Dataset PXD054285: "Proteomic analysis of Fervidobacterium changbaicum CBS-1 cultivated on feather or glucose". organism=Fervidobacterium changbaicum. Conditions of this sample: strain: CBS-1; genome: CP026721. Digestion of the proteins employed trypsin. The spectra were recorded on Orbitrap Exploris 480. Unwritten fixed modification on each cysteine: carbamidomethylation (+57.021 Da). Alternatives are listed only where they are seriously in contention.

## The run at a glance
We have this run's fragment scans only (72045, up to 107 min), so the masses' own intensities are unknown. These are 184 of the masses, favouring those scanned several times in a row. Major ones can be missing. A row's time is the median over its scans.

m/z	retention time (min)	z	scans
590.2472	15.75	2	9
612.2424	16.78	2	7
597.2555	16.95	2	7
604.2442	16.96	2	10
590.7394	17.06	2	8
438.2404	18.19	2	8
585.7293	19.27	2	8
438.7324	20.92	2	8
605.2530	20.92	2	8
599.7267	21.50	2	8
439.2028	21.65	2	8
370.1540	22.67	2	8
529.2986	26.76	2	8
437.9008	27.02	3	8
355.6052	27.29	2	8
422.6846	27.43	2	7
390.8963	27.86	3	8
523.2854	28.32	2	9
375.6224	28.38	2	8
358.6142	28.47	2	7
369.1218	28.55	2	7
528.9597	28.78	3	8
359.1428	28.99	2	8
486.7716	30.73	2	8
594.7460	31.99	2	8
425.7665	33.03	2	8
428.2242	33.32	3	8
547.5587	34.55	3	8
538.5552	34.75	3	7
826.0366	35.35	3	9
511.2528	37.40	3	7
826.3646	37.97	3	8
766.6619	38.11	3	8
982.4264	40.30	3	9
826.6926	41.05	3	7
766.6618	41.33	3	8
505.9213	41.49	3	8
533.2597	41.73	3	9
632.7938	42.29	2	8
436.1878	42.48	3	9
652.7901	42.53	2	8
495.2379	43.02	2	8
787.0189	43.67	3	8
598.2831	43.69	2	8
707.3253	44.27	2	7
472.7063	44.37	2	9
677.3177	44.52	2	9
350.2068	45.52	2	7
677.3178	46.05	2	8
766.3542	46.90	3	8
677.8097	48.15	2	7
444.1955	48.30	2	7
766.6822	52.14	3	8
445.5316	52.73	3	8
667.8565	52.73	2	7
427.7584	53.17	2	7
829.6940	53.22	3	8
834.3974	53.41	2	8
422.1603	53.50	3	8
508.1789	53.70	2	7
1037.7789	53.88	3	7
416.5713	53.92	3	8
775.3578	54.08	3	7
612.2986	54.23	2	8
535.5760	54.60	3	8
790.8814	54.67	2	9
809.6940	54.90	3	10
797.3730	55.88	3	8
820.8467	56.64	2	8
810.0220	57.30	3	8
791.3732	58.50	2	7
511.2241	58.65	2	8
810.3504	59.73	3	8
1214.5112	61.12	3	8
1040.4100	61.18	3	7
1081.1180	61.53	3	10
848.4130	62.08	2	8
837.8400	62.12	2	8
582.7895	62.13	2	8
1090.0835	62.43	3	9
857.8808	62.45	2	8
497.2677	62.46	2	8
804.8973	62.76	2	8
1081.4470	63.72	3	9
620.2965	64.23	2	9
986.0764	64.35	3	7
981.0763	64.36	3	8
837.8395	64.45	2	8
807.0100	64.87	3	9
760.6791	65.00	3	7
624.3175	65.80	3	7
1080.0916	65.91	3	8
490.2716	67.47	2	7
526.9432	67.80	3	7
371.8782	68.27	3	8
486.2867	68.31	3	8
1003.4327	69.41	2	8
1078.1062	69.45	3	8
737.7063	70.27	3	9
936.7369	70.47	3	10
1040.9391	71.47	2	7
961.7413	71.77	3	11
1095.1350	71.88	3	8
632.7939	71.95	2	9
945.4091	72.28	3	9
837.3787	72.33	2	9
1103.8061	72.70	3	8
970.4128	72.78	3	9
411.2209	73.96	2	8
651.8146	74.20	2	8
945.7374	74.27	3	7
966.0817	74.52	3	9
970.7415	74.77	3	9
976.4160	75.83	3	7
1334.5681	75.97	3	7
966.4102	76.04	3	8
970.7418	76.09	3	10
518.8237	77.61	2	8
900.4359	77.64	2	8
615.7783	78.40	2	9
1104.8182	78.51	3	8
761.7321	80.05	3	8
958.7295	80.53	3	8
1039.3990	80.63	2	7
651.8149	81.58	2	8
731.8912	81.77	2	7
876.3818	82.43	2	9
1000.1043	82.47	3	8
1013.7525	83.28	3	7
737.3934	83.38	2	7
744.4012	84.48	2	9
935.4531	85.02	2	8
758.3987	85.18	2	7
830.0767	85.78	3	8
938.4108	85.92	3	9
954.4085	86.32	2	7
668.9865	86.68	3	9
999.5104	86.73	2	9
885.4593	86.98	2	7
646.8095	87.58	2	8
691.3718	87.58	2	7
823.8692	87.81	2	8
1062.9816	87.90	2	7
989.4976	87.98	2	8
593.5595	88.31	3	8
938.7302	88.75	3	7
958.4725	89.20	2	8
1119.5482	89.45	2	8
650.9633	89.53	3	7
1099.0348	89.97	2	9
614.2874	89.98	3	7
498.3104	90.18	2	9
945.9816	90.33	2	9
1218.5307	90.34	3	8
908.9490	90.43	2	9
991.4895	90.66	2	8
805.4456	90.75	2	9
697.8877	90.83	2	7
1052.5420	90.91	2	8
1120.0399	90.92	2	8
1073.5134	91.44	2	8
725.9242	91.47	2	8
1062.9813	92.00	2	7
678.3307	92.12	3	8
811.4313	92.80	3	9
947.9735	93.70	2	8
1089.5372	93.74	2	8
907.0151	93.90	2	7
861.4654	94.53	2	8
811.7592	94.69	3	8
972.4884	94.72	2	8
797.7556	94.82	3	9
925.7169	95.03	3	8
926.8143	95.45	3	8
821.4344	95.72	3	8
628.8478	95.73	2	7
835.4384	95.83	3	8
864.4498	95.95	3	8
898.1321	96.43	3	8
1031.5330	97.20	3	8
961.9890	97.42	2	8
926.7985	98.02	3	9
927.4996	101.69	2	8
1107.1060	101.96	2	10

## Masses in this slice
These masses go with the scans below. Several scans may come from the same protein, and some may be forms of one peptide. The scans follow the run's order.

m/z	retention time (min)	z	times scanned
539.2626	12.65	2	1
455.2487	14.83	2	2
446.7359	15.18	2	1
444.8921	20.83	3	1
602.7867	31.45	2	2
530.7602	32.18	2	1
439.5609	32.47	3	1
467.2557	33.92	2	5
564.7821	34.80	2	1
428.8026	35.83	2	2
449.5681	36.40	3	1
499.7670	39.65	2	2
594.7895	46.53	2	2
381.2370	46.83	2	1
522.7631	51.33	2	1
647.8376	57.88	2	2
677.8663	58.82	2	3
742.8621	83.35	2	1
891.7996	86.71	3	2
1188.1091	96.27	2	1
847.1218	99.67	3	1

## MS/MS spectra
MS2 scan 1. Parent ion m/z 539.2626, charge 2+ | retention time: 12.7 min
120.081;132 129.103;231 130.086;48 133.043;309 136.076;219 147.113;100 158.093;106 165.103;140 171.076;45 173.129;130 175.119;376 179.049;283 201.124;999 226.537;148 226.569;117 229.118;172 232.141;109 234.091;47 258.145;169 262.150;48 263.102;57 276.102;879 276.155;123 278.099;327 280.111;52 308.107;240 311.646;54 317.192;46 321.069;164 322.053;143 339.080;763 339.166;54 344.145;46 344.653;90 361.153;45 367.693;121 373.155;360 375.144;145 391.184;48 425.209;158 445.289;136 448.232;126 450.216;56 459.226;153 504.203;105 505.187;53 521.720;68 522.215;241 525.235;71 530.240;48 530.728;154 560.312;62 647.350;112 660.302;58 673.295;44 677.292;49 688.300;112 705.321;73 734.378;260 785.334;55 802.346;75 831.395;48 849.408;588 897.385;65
First choice: DIDSSDKAAR [99%]
Peaks accounted for:
a2 201.124
y8 849.408
y1 175.119
y7 734.378
b2 229.118
y8(2+) 425.209
y4 445.289
y7(2+) 367.693
y6 647.350
y1-NH3 158.093
y5 560.312
y8-H2O 831.395
y3 317.192
b3 344.145

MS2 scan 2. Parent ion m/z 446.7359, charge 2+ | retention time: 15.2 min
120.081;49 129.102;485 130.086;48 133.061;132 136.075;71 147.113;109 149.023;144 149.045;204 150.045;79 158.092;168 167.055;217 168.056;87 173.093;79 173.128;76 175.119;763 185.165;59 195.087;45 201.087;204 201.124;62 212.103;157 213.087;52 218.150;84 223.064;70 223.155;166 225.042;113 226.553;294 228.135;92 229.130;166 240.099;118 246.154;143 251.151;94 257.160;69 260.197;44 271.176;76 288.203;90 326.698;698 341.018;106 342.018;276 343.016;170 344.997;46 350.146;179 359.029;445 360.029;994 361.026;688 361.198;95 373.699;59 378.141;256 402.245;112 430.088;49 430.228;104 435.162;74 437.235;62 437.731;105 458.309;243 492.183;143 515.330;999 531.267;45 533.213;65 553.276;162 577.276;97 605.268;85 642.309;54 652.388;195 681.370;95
First choice: [-17.0265]-QEHGGIIR [99%]
Peaks accounted for:
y5 515.330
y1 175.119
y6(2+) 326.698
b3 378.141
y4 458.309
y6 652.388
a3 350.146
y1-NH3 158.092
b5 492.183
p-H2O(2+) 437.731
a6 577.276
int. GGI 228.135
y2 288.203
b6 605.268
y2-NH3 271.176
b4 435.162
a2 213.087

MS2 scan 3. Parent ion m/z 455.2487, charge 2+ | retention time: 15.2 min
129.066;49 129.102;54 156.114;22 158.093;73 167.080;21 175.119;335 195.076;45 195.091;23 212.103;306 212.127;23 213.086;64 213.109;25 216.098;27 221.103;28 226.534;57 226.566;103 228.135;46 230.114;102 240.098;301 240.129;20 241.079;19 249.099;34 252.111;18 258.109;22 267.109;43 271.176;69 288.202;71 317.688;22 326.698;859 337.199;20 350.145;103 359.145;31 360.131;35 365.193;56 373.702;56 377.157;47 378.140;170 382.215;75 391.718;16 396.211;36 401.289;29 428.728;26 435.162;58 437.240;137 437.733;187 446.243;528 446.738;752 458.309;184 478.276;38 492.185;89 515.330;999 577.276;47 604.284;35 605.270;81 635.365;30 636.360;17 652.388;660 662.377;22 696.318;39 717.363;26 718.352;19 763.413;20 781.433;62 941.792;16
Relative to scan 2, this peptide measures about 17.03 Da heavier. The peaks in common include scan 2's y1, y2, y4, y5, y6 and y6(2+).
First choice: QEHGGIIR [99%]
Peaks accounted for:
y5 515.330
y6(2+) 326.698
p-NH3(2+) 446.738
y6 652.388
p-H2O(2+) 446.243
y1 175.119
b2-H2O 240.098
y4 458.309
b3-NH3 378.140
a2 230.114
b5-NH3 492.185
b6-NH3 605.270
y7-H2O(2+) 382.215
y1-NH3 158.093
y2 288.202
y2-NH3 271.176
y7 781.433
b4-NH3 435.162
int. HGGI 365.193
b3-H2O 377.157
int. GGI 228.135
int. EH 267.109
b6-H2O 604.284
int. EH-H2O 249.099
y6-NH3 635.365
y3 401.289
b7-H2O 717.363
b2 258.109
b2-NH3 241.079
b7-NH3 718.352
int. HGG 252.111

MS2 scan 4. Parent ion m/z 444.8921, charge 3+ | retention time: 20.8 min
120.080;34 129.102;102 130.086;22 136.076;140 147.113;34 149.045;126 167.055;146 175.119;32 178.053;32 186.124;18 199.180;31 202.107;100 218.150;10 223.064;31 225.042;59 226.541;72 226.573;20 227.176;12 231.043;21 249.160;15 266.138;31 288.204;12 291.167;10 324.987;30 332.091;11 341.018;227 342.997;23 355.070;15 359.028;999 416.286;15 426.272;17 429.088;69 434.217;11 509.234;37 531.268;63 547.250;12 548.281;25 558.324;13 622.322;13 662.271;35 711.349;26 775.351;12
First choice: KAYGGAYIAM[+15.9949]GSK [90%]
Peaks accounted for:
immonium Y 136.076
y1-H2O 129.102
y5 509.234
y1 147.113
b7 711.349
b6 548.281
y1-NH3 130.086
y6-CH4SO 558.324
y6 622.322
y3 291.167

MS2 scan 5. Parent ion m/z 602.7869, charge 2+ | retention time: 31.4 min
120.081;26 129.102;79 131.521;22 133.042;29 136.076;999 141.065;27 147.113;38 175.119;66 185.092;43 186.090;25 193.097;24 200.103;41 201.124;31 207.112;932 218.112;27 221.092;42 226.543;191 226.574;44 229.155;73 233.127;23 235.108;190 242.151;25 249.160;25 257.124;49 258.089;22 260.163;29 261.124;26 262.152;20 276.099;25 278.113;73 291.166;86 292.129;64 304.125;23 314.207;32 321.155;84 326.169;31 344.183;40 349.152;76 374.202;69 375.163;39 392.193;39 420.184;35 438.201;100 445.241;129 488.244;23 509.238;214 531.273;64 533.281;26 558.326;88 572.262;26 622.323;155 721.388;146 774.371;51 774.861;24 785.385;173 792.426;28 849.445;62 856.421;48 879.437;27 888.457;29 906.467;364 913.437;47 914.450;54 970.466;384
Against scan 4, this peptide measures about 128.10 Da lighter. Recurring here: scan 4's y1, y3, y5 and y6. Moved by the same mass: scan 4's b6 to 420.184 (b5 here).
First choice: AYGGAYIAM[+15.9949]GSK [99%]
Peaks accounted for:
immonium Y 136.076
a2 207.112
y10 970.466
y10-CH4SO 906.467
y5 509.238
b2 235.108
y7 785.385
y6 622.323
y7-CH4SO 721.388
y5-CH4SO 445.241
y4 438.201
y6-CH4SO 558.326
y3 291.166
a4 321.155
y1-H2O 129.102
b4 349.152
int. YGG 278.113
y4-CH4SO 374.202
b3 292.129
y9-CH4SO 849.445
y8 856.421
y9 913.437
int. YG 221.092
a5 392.193
y1 147.113
b5 420.184
y8-CH4SO 792.426
int. AM[+15.9949]G 276.099
int. YG-CO 193.097

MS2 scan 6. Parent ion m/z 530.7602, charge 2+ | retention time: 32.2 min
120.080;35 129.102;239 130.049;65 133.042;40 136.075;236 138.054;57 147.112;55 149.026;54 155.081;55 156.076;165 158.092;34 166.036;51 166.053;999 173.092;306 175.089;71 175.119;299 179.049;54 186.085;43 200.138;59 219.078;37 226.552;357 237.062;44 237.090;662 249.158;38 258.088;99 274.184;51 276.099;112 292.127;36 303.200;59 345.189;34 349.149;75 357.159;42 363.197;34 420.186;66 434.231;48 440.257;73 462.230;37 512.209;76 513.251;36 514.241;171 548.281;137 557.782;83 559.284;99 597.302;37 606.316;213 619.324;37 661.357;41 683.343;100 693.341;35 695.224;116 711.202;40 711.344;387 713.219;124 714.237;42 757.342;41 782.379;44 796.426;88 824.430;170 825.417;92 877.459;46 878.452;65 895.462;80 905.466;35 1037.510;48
Relative to scan 4, the neutral mass is about 272.15 Da lighter. The peaks in common include scan 4's b6 and b7. Shifted by that mass: scan 4's y5 to 237.090 (y2 here).
First choice: KAYGGAYIAM[+15.9949] [99%]
Peaks accounted for:
y1 166.053
y2 237.090
b7 711.344
y2-CH4SO 173.092
immonium Y 136.075
b8 824.430
b6 548.281
b9 895.462
int. AYGG 349.149
b2 200.138
b9-H2O 877.459
int. GGA 186.085
y2-H2O 219.078
int. AYG 292.127
b3 363.197
b3-H2O 345.189

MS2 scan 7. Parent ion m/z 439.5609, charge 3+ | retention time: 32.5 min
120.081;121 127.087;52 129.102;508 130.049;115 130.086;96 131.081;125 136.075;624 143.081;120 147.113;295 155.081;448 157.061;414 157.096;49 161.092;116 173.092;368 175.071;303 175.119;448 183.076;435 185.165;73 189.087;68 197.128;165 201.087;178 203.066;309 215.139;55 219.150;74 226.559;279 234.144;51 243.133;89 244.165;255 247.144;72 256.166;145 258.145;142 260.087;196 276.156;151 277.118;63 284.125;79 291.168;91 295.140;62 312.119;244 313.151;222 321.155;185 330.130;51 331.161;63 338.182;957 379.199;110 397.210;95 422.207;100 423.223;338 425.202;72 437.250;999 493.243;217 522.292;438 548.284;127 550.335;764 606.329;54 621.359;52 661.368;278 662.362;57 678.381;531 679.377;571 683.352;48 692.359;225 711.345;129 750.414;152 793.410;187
Compared with scan 4, this peptide measures about 15.99 Da lighter. Recurring here: that scan's b6, b7, y1 and y3. Shifted by that mass: that scan's y5 to 493.243, y6 to 606.329.
First choice: KAYGGAYIAMGSK [90%]
Peaks accounted for:
immonium Y 136.075
y1-H2O 129.102
y1 147.113
y5 493.243
b7 711.345
b6 548.284
y4 422.207
y1-NH3 130.086
y3 291.168
y6 606.329
y2 234.144
a7 683.352

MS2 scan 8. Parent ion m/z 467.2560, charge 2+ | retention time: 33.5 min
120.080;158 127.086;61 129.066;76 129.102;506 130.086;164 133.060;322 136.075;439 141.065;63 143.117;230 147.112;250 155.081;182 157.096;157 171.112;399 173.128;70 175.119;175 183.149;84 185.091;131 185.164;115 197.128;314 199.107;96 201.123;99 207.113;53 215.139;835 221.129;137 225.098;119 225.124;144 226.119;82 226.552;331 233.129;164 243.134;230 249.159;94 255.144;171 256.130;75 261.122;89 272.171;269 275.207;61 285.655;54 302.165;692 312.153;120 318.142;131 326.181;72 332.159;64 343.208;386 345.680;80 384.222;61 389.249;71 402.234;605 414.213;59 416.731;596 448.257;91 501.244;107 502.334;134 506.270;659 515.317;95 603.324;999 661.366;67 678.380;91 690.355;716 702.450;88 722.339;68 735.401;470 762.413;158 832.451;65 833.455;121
First choice: TPGYLPGTK [99%]
Peaks accounted for:
y4 402.234
y8(2+) 416.731
y1-H2O 129.102
y7 735.401
immonium Y 136.075
a2 171.112
y1 147.112
y1-NH3 130.086
int. PGY 318.142
b2 199.107
y5 515.317
y5-H2O(2+) 249.159
y6 678.380
b3 256.130
y8 832.451
y4-H2O 384.222

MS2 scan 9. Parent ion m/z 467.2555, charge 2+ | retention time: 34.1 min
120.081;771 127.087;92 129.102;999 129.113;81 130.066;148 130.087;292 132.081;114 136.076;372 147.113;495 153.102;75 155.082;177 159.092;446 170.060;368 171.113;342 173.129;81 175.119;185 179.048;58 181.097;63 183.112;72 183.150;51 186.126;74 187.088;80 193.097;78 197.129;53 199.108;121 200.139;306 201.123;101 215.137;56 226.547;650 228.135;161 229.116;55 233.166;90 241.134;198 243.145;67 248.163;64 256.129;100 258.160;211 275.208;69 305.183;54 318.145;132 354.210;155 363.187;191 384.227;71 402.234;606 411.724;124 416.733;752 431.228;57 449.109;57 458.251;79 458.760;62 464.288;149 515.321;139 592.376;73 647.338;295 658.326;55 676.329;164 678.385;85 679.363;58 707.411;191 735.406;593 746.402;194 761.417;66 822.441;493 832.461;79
Same precursor as scan 8. Recurring here: that scan's b3, y1, y4, y5, y6, y7, y8 and y8(2+).
First choice: TPGYLPGTK [99%]
Peaks accounted for:
y1-H2O 129.102
y8(2+) 416.733
y4 402.234
y7 735.406
y1 147.113
immonium Y 136.076
a2 171.113
y1-NH3 130.087
y5(2+) 258.160
a3 228.135
y5 515.321
int. PGY 318.145
b2 199.108
b3 256.129
y6 678.385
y8 832.461
p-H2O(2+) 458.251
y4-H2O 384.227
y2 248.163
b2-H2O 181.097
int. PGYL 431.228
y3 305.183

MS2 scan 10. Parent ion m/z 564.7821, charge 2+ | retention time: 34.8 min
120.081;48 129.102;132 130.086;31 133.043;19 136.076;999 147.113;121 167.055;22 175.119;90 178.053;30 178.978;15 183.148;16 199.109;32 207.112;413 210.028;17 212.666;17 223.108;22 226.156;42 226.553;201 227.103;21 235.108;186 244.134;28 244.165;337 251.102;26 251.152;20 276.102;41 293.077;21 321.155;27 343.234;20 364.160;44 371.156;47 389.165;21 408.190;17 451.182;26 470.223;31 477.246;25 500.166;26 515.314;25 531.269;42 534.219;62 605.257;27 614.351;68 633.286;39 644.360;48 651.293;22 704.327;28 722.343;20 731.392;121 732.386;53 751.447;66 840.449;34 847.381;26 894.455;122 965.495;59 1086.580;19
First choice: YAYSEATVPK [99%]
Peaks accounted for:
immonium Y 136.076
a2 207.112
y2 244.165
b2 235.108
y1-H2O 129.102
y8 894.455
y1 147.113
y7 731.392
y9 965.495
y6 644.360
y2-H2O 226.156
y1-NH3 130.086
int. YS 251.102
int. AYSE 451.182
y5 515.314
int. YS-CO 223.108
int. SEAT 389.165
y3 343.234

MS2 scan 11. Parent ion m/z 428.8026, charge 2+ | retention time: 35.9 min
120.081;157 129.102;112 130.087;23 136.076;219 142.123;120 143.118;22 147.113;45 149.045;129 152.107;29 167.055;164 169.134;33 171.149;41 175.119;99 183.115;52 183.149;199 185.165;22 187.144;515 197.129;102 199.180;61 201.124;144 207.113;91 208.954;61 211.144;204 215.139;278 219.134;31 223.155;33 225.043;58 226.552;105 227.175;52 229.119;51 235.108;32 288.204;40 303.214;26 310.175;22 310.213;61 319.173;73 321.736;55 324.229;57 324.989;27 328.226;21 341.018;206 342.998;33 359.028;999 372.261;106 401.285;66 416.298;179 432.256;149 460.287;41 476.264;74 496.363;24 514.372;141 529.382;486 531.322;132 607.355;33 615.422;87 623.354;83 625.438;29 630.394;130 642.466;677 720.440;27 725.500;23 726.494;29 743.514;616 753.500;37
First choice: ITIILRK [99%]
Peaks accounted for:
y5 642.466
y6 743.514
a2 187.144
y4 529.382
b2 215.139
y3 416.298
y1-H2O 129.102
y6(2+) 372.261
b2-H2O 197.129
b3-H2O 310.213
int. II-CO 199.180
y5(2+) 321.736
int. II 227.175
y1 147.113
y6-NH3 726.494
y5-NH3 625.438
y2 303.214
int. IILR 496.363
y1-NH3 130.087
y6-H2O 725.500
b3 328.226

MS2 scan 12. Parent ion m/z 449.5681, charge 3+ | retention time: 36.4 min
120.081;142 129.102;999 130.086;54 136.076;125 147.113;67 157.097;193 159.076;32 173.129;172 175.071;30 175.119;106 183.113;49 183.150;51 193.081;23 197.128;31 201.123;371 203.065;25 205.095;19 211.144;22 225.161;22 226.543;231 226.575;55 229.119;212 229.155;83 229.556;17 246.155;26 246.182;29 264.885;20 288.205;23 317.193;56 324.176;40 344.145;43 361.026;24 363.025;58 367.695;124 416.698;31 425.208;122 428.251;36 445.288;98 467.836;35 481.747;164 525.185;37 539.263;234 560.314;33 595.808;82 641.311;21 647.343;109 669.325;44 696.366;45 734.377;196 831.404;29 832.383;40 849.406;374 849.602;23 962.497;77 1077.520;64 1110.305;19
Relative to scan 1, this peptide measures about 269.17 Da heavier. The peaks in common include that scan's y3, y4, y5, y6, y7, y7(2+), y8 and y8(2+).
First choice: GVLDIDSSDKAAR [99%]
Peaks accounted for:
a2 129.102
y8 849.406
int. LD-CO 201.123
y10(2+) 539.263
int. LD 229.119
y7 734.377
b2 157.097
y9(2+) 481.747
y7(2+) 367.695
y8(2+) 425.208
y6 647.343
y1 175.119
y4 445.288
y11(2+) 595.808
y9 962.497
y10 1077.520
y3 317.193
int. DID 344.145
y6(2+) 324.176
y8-NH3 832.383
y5 560.314
y8-NH3(2+) 416.698
int. SS 175.071
y8-H2O 831.404
y2 246.155
int. DS 203.065

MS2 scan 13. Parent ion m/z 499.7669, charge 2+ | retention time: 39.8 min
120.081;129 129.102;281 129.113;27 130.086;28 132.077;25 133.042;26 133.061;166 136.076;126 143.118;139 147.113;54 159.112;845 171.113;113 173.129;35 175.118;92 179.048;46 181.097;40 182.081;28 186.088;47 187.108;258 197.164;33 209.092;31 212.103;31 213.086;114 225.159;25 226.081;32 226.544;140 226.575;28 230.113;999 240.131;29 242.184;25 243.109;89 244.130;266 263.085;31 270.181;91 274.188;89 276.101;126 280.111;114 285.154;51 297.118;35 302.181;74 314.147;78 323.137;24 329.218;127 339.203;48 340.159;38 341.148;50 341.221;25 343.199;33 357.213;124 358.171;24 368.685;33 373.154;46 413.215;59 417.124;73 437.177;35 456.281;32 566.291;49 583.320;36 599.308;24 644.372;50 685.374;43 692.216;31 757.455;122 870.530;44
First choice: SVGIVANQPN [99%]
Peaks accounted for:
y2 230.113
a2 159.112
b3 244.130
b2 187.108
y1 133.061
int. GI-CO 143.118
a4 329.218
b4 357.213
y2-NH3 213.086
int. GI 171.113
int. VGI 270.181
int. NQ 243.109
int. ANQ 314.147
int. VANQ 413.215
int. VAN 285.154
y3-NH3 341.148
b4-H2O 339.203
int. AN 186.088
y3-H2O 340.159
b5 456.281
y2-H2O 212.103
int. GIVA 341.221
y3 358.171

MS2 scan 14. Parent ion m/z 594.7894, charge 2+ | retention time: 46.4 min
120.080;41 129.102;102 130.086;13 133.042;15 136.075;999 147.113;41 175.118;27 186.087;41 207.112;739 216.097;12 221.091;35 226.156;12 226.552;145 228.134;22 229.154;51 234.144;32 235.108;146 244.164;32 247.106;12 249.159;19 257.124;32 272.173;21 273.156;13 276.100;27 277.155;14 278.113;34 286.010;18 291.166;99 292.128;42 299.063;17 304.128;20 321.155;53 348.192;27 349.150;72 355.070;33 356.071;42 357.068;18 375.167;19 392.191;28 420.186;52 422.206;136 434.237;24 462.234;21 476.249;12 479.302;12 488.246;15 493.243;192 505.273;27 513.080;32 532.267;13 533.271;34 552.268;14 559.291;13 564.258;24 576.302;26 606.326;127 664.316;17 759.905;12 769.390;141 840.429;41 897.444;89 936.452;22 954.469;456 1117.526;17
Against scan 5, the neutral mass is about 15.99 Da lighter. The peaks in common include that scan's b2, b3, b4, b5, y1 and y3. Shifted by that mass: that scan's y4 to 422.206, y5 to 493.243, y6 to 606.326, y7 to 769.390, y8 to 840.429.
First choice: AYGGAYIAMGSK [99%]
Peaks accounted for:
immonium Y 136.075
a2 207.112
y10 954.469
y5 493.243
b2 235.108
y7 769.390
y4 422.206
y6 606.326
y1-H2O 129.102
y3 291.166
y9 897.444
b4 349.150
a4 321.155
b5 420.186
b3 292.128
int. GGA 186.087
y1 147.113
y8 840.429
int. YG 221.091
int. YGG 278.113
y2 234.144
a5 392.191
int. AYI 348.192
int. MGS 276.100
y10-H2O 936.452
int. YI-CO 249.159
y11 1117.526
int. YI 277.155
y1-NH3 130.086
y3-H2O 273.156

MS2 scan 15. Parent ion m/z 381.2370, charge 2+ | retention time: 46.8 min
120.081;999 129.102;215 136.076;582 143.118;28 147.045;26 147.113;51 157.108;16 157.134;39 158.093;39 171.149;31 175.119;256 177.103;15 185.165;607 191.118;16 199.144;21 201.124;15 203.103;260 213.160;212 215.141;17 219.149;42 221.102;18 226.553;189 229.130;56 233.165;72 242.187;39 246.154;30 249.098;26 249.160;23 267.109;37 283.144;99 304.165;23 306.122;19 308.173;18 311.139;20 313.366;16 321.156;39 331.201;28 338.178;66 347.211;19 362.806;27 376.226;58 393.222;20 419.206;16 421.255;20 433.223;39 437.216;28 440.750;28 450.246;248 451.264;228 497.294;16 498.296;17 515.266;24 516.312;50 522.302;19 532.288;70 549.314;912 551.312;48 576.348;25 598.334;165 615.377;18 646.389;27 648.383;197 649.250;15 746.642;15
First choice: IVVGFAR [99%]
Peaks accounted for:
immonium F 120.081
y5 549.314
a2 185.165
y1 175.119
y4 450.246
b2 213.160
y6 648.383
y5-NH3 532.288
y2-NH3 229.130
b5 516.312
y1-NH3 158.093
y4-NH3 433.223
int. VV-CO 171.149
y2 246.154
int. VGF 304.165
int. VV 199.144
y3 393.222
y1-H2O 157.108

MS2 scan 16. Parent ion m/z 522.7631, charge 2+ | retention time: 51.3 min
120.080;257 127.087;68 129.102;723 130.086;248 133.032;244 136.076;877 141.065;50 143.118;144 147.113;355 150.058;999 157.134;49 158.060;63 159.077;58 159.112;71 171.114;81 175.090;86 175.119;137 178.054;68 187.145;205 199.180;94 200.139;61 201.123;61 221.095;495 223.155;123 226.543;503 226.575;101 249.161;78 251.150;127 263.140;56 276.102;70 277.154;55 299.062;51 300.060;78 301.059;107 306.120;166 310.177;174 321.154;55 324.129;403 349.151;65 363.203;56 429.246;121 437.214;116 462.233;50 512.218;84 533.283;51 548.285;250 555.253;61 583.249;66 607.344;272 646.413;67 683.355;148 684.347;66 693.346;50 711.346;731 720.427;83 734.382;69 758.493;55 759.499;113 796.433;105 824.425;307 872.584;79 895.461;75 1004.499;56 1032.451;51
Compared with scan 6, this peptide measures about 15.99 Da lighter. The peaks in common include scan 6's b2, b3, b6, b7, b8 and b9. Moved by the same mass: scan 6's y1 to 150.058, y2 to 221.095.
First choice: KAYGGAYIAM [99%]
Peaks accounted for:
y1 150.058
immonium Y 136.076
b7 711.346
y2 221.095
b8 824.425
b6 548.285
a7 683.355
a8 796.433
b9 895.461
int. AYGG 349.151
b2 200.139
b3 363.203

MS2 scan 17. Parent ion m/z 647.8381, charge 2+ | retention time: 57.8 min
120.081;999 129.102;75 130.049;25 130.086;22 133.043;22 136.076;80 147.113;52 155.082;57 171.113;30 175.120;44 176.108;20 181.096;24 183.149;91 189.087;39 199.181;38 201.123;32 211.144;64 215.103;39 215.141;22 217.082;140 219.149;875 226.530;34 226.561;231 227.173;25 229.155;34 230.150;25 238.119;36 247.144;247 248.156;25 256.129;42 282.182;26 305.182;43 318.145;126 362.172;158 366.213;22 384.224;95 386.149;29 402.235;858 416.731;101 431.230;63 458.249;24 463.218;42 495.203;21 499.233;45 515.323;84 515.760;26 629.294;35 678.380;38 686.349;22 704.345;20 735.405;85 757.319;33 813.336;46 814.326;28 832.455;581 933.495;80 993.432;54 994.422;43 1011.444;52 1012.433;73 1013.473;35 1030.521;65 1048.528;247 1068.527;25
Relative to scan 8, the neutral mass is about 361.16 Da heavier. Shared peaks include scan 8's y1, y4, y5, y6, y7, y8 and y8(2+).
First choice: FVDTPGYLPGTK [99%]
Peaks accounted for:
immonium F 120.081
a2 219.149
y4 402.235
y8 832.455
b2 247.144
y10 1048.528
b3 362.172
int. DT 217.082
int. PGY 318.145
y8(2+) 416.731
y4-H2O 384.224
int. LP-CO 183.149
y7 735.405
y5 515.323
y9 933.495
immonium Y 136.076
y1-H2O 129.102
y10-H2O 1030.521
int. LP 211.144
int. PGYL 431.230
int. PG 155.082
y1 147.113
y3 305.182
b4 463.218
int. TPG 256.129
int. DT-CO 189.087
int. VD 215.103
y6 678.380
int. TPG-H2O 238.119
y10-H2O(2+) 515.760
y2 248.156
y2-H2O 230.150
y9-H2O(2+) 458.249
y1-NH3 130.086

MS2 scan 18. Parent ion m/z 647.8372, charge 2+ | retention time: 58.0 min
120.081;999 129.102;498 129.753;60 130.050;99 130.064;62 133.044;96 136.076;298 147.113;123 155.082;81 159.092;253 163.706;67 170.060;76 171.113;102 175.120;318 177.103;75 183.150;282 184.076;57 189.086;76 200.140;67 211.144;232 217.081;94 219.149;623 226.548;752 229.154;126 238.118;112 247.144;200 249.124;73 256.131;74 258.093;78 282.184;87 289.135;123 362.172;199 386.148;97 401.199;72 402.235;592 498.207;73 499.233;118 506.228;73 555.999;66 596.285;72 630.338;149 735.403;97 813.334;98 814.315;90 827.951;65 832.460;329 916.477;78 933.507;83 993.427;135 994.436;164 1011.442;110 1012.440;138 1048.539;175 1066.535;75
Same precursor as scan 17 and at about the same time. Shared peaks include scan 17's b2, b3, y1, y4, y7, y8, y9 and y10.
First choice: FVDTPGYLPGTK [99%]
Peaks accounted for:
immonium F 120.081
a2 219.149
y4 402.235
y1-H2O 129.102
y8 832.460
immonium Y 136.076
int. LP-CO 183.150
int. LP 211.144
b2 247.144
b3 362.172
y10 1048.539
y1 147.113
int. TPG-H2O 238.118
y7 735.403
int. DT 217.081
y9 933.507
int. PG 155.082
y9-NH3 916.477
int. DT-CO 189.086
int. TPG 256.131

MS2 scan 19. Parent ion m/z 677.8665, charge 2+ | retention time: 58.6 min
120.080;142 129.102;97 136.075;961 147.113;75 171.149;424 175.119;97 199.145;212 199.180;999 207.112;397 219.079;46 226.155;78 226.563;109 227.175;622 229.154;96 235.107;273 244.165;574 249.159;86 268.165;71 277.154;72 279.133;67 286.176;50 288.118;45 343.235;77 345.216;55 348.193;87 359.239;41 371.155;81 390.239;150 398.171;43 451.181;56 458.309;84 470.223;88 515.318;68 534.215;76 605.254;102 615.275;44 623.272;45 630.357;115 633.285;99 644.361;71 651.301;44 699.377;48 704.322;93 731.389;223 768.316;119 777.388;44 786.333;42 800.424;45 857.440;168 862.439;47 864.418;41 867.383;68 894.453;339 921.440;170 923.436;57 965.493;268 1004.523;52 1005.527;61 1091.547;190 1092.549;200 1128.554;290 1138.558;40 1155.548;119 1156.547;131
Compared with scan 10, this peptide measures about 226.17 Da heavier. Recurring here: scan 10's y1, y2, y3, y5, y6, y7, y8 and y9.
First choice: LLYAYSEATVPK [99%]
Peaks accounted for:
a2 199.180
immonium Y 136.075
b2 227.175
y2 244.165
int. YA-CO 207.112
y8 894.453
y10 1128.554
int. YA 235.107
y9 965.493
y7 731.389
b3 390.239
y1-H2O 129.102
int. LYA 348.193
int. LY-CO 249.159
y2-H2O 226.155
y3 343.235
y1 147.113
int. LY 277.154
y6 644.361
y5 515.318
int. AYSE 451.181
int. SEA 288.118
int. YAY 398.171
Likely also present: VVSFGSM[+15.9949]GDVLAR, charge 2, m/z 677.35; its peaks: y1 175.119, b2 199.145, b3 286.176, y3 359.239, y4 458.309, y6 630.357, y7 777.388, y8 864.418, y9 921.440, y11 1155.548

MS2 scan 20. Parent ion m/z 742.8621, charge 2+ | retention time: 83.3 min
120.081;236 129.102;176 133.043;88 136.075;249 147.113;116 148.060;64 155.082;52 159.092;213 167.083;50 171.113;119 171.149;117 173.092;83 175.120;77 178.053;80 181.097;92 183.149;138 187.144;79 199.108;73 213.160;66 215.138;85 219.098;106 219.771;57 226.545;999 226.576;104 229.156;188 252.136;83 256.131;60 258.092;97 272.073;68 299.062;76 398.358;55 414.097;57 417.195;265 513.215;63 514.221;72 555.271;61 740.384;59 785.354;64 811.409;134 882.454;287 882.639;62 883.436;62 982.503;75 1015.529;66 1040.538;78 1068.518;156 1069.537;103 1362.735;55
First choice: HLGADFVAAWPTAE [90%]
Peaks accounted for:
b9 882.454
y4 417.195
immonium F 120.081
immonium W 159.092
b10 1068.518
b8 811.409
y2 219.098
y1 148.060
b7 740.384

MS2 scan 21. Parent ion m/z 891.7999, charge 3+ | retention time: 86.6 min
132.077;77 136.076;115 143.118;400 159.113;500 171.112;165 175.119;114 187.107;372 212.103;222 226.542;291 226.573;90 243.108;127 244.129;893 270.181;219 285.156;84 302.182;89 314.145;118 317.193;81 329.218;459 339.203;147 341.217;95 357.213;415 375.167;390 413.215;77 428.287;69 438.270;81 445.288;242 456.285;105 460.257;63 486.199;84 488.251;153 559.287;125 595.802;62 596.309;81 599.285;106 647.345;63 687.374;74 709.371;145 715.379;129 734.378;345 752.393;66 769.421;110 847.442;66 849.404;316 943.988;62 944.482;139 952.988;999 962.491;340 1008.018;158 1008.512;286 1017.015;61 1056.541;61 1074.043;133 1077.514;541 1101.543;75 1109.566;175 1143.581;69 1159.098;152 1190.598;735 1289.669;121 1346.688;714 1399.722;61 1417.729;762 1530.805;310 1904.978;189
Against scan 12, this peptide measures about 1326.70 Da heavier. The peaks in common include scan 12's y3, y4, y6, y7, y8, y9, y10 and y11(2+).
First choice: SVGIVANQPNYLAGVLDIDSSDKAAR [99%]
Peaks accounted for:
y18(2+) 952.988
b3 244.129
y14 1417.729
y11 1190.598
y13 1346.688
y10 1077.514
a2 159.113
a4 329.218
b4 357.213
int. GI-CO 143.118
int. PNY 375.167
b2 187.107
y7 734.378
y9 962.491
y8 849.404
y15 1530.805
y19-NH3(2+) 1008.512
y4 445.288
int. PN 212.103
int. VGI 270.181
y18 1904.978
y21(2+) 1109.566
int. GI 171.112
y19-H2O(2+) 1008.018
int. PNYL 488.251
y22(2+) 1159.098
b4-H2O 339.203
y14(2+) 709.371
y9-H2O 944.482
y20(2+) 1074.043
int. NQ 243.108
int. PNYLA 559.287
y12 1289.669
int. ANQ 314.145
immonium Y 136.076
y1 175.119
b8 769.421
b5 456.285
int. GIVA 341.217
int. VAN 285.156
y3 317.193
b5-H2O 438.270
y11(2+) M+1 596.309
int. VANQ 413.215
a5 428.287
b11 1143.581
y16(2+) 847.442
b8-NH3 752.393
y6 647.345
y11(2+) 595.802
y18-H2O(2+) 943.988
y19(2+) 1017.015
y14-H2O 1399.722

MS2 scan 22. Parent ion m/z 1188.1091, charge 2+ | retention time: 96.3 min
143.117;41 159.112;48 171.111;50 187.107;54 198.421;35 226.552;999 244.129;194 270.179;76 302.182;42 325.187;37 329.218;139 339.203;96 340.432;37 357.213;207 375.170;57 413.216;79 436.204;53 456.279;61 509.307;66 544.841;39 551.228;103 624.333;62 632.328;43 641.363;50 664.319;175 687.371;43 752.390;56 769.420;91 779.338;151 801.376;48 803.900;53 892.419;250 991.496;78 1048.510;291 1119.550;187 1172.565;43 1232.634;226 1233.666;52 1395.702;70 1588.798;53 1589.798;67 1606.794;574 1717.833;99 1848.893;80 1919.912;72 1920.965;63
Against scan 21, this peptide measures about 298.17 Da lighter. Shared peaks include that scan's b2, b3, b4, b5 and b8. Shifted by that mass: that scan's y7 to 436.204 (y4 here), y8 to 551.228 (y5 here), y9 to 664.319 (y6 here), y10 to 779.338 (y7 here), y11 to 892.419 (y8 here).
First choice: SVGIVANQPNYLAGVLDIDSSDK [99%]
Peaks accounted for:
y15 1606.794
y10 1048.510
y8 892.419
y12 1232.634
b4 357.213
b3 244.129
y11 1119.550
y6 664.319
y7 779.338
a4 329.218
y5 551.228
y16-NH3 1717.833
b4-H2O 339.203
b8 769.420
y17 1848.893
int. VANQ 413.216
y9 991.496
int. VGI 270.179
y18 1919.912
y13 1395.702
y15-H2O M+1 1589.798
b6-H2O 509.307
b7-NH3 624.333
b5 456.279
b8-NH3 752.390
b2 187.107
y4 436.204
y15(2+) 803.900
y15-H2O 1588.798
int. GI 171.111
b7 641.363
a2 159.112
int. GI-CO 143.117

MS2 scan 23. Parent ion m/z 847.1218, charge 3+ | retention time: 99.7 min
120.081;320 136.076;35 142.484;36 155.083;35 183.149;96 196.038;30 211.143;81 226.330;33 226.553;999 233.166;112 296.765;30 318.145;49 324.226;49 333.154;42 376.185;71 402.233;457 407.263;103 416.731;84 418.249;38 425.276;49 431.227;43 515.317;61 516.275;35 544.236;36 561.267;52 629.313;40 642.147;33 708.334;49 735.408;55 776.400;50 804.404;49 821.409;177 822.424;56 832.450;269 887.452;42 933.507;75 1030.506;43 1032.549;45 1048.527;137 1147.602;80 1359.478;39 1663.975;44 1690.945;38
Against scan 17, the neutral mass is about 1244.68 Da heavier. Recurring here: scan 17's y4, y5, y7, y8, y8(2+), y9 and y10.
First choice: FLDAFNIPIITFVDTPGYLPGTK [90%]
Peaks accounted for:
y4 402.233
immonium F 120.081
y8 832.450
b7 821.409
y10 1048.527
a2 233.166
int. IP-CO 183.149
y8(2+) 416.731
int. IP 211.143
y11 1147.602
y9 933.507
b3 376.185
y5 515.317
y7 735.408
int. IPI 324.226
int. PGY 318.145
b6 708.334
int. PIIT 425.276
y10-H2O 1030.506
int. PGYL 431.227
int. AFN 333.154
immonium Y 136.076
int. PG 155.083

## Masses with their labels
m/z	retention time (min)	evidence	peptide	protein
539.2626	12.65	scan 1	DIDSSDKAAR	Methylmalonyl-CoA carboxyltransferase (A0AAE5XBQ1)
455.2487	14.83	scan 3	QEHGGIIR	Methylmalonyl-CoA carboxyltransferase (A0AAE5XBQ1)
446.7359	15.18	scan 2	[-17.0265]-QEHGGIIR	Methylmalonyl-CoA carboxyltransferase (A0AAE5XBQ1)
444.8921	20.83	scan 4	KAYGGAYIAM[+15.9949]GSK	Methylmalonyl-CoA carboxyltransferase (A0AAE5XBQ1)
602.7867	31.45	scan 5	AYGGAYIAM[+15.9949]GSK	Methylmalonyl-CoA carboxyltransferase (A0AAE5XBQ1)
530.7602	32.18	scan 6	KAYGGAYIAM[+15.9949]	Methylmalonyl-CoA carboxyltransferase (A0AAE5XBQ1)
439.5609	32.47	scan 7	KAYGGAYIAMGSK	Methylmalonyl-CoA carboxyltransferase (A0AAE5XBQ1)
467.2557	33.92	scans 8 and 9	TPGYLPGTK	Methylmalonyl-CoA carboxyltransferase (A0AAE5XBQ1)
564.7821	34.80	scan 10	YAYSEATVPK	Methylmalonyl-CoA carboxyltransferase (A0AAE5XBQ1)
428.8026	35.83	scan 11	ITIILRK	Methylmalonyl-CoA carboxyltransferase (A0AAE5XBQ1)
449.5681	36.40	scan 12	GVLDIDSSDKAAR	Methylmalonyl-CoA carboxyltransferase (A0AAE5XBQ1)
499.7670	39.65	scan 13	SVGIVANQPN	Methylmalonyl-CoA carboxyltransferase (A0AAE5XBQ1)
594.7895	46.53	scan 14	AYGGAYIAMGSK	Methylmalonyl-CoA carboxyltransferase (A0AAE5XBQ1)
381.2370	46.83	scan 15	IVVGFAR	Methylmalonyl-CoA carboxyltransferase (A0AAE5XBQ1)
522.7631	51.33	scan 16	KAYGGAYIAM	Methylmalonyl-CoA carboxyltransferase (A0AAE5XBQ1)
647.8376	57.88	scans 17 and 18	FVDTPGYLPGTK	Methylmalonyl-CoA carboxyltransferase (A0AAE5XBQ1)
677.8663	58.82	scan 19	LLYAYSEATVPK	Methylmalonyl-CoA carboxyltransferase (A0AAE5XBQ1)
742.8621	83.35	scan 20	HLGADFVAAWPTAE	Methylmalonyl-CoA carboxyltransferase (A0AAE5XBQ1)
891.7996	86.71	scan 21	SVGIVANQPNYLAGVLDIDSSDKAAR	Methylmalonyl-CoA carboxyltransferase (A0AAE5XBQ1)
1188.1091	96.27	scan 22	SVGIVANQPNYLAGVLDIDSSDK	Methylmalonyl-CoA carboxyltransferase (A0AAE5XBQ1)
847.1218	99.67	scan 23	FLDAFNIPIITFVDTPGYLPGTK	Methylmalonyl-CoA carboxyltransferase (A0AAE5XBQ1)

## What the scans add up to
- Scans 1, 2, 3, 4, 5, 6, 7, 8, 9, 10, 11, 12, 13, 14, 15, 16, 17, 18, 19, 20, 21, 22 and 23: 17 peptides of Methylmalonyl-CoA carboxyltransferase (CBS1_05640, A0AAE5XBQ1). These scans cover residues 307-313, 318-343, 347-377 and 382-426 of its 514 residues.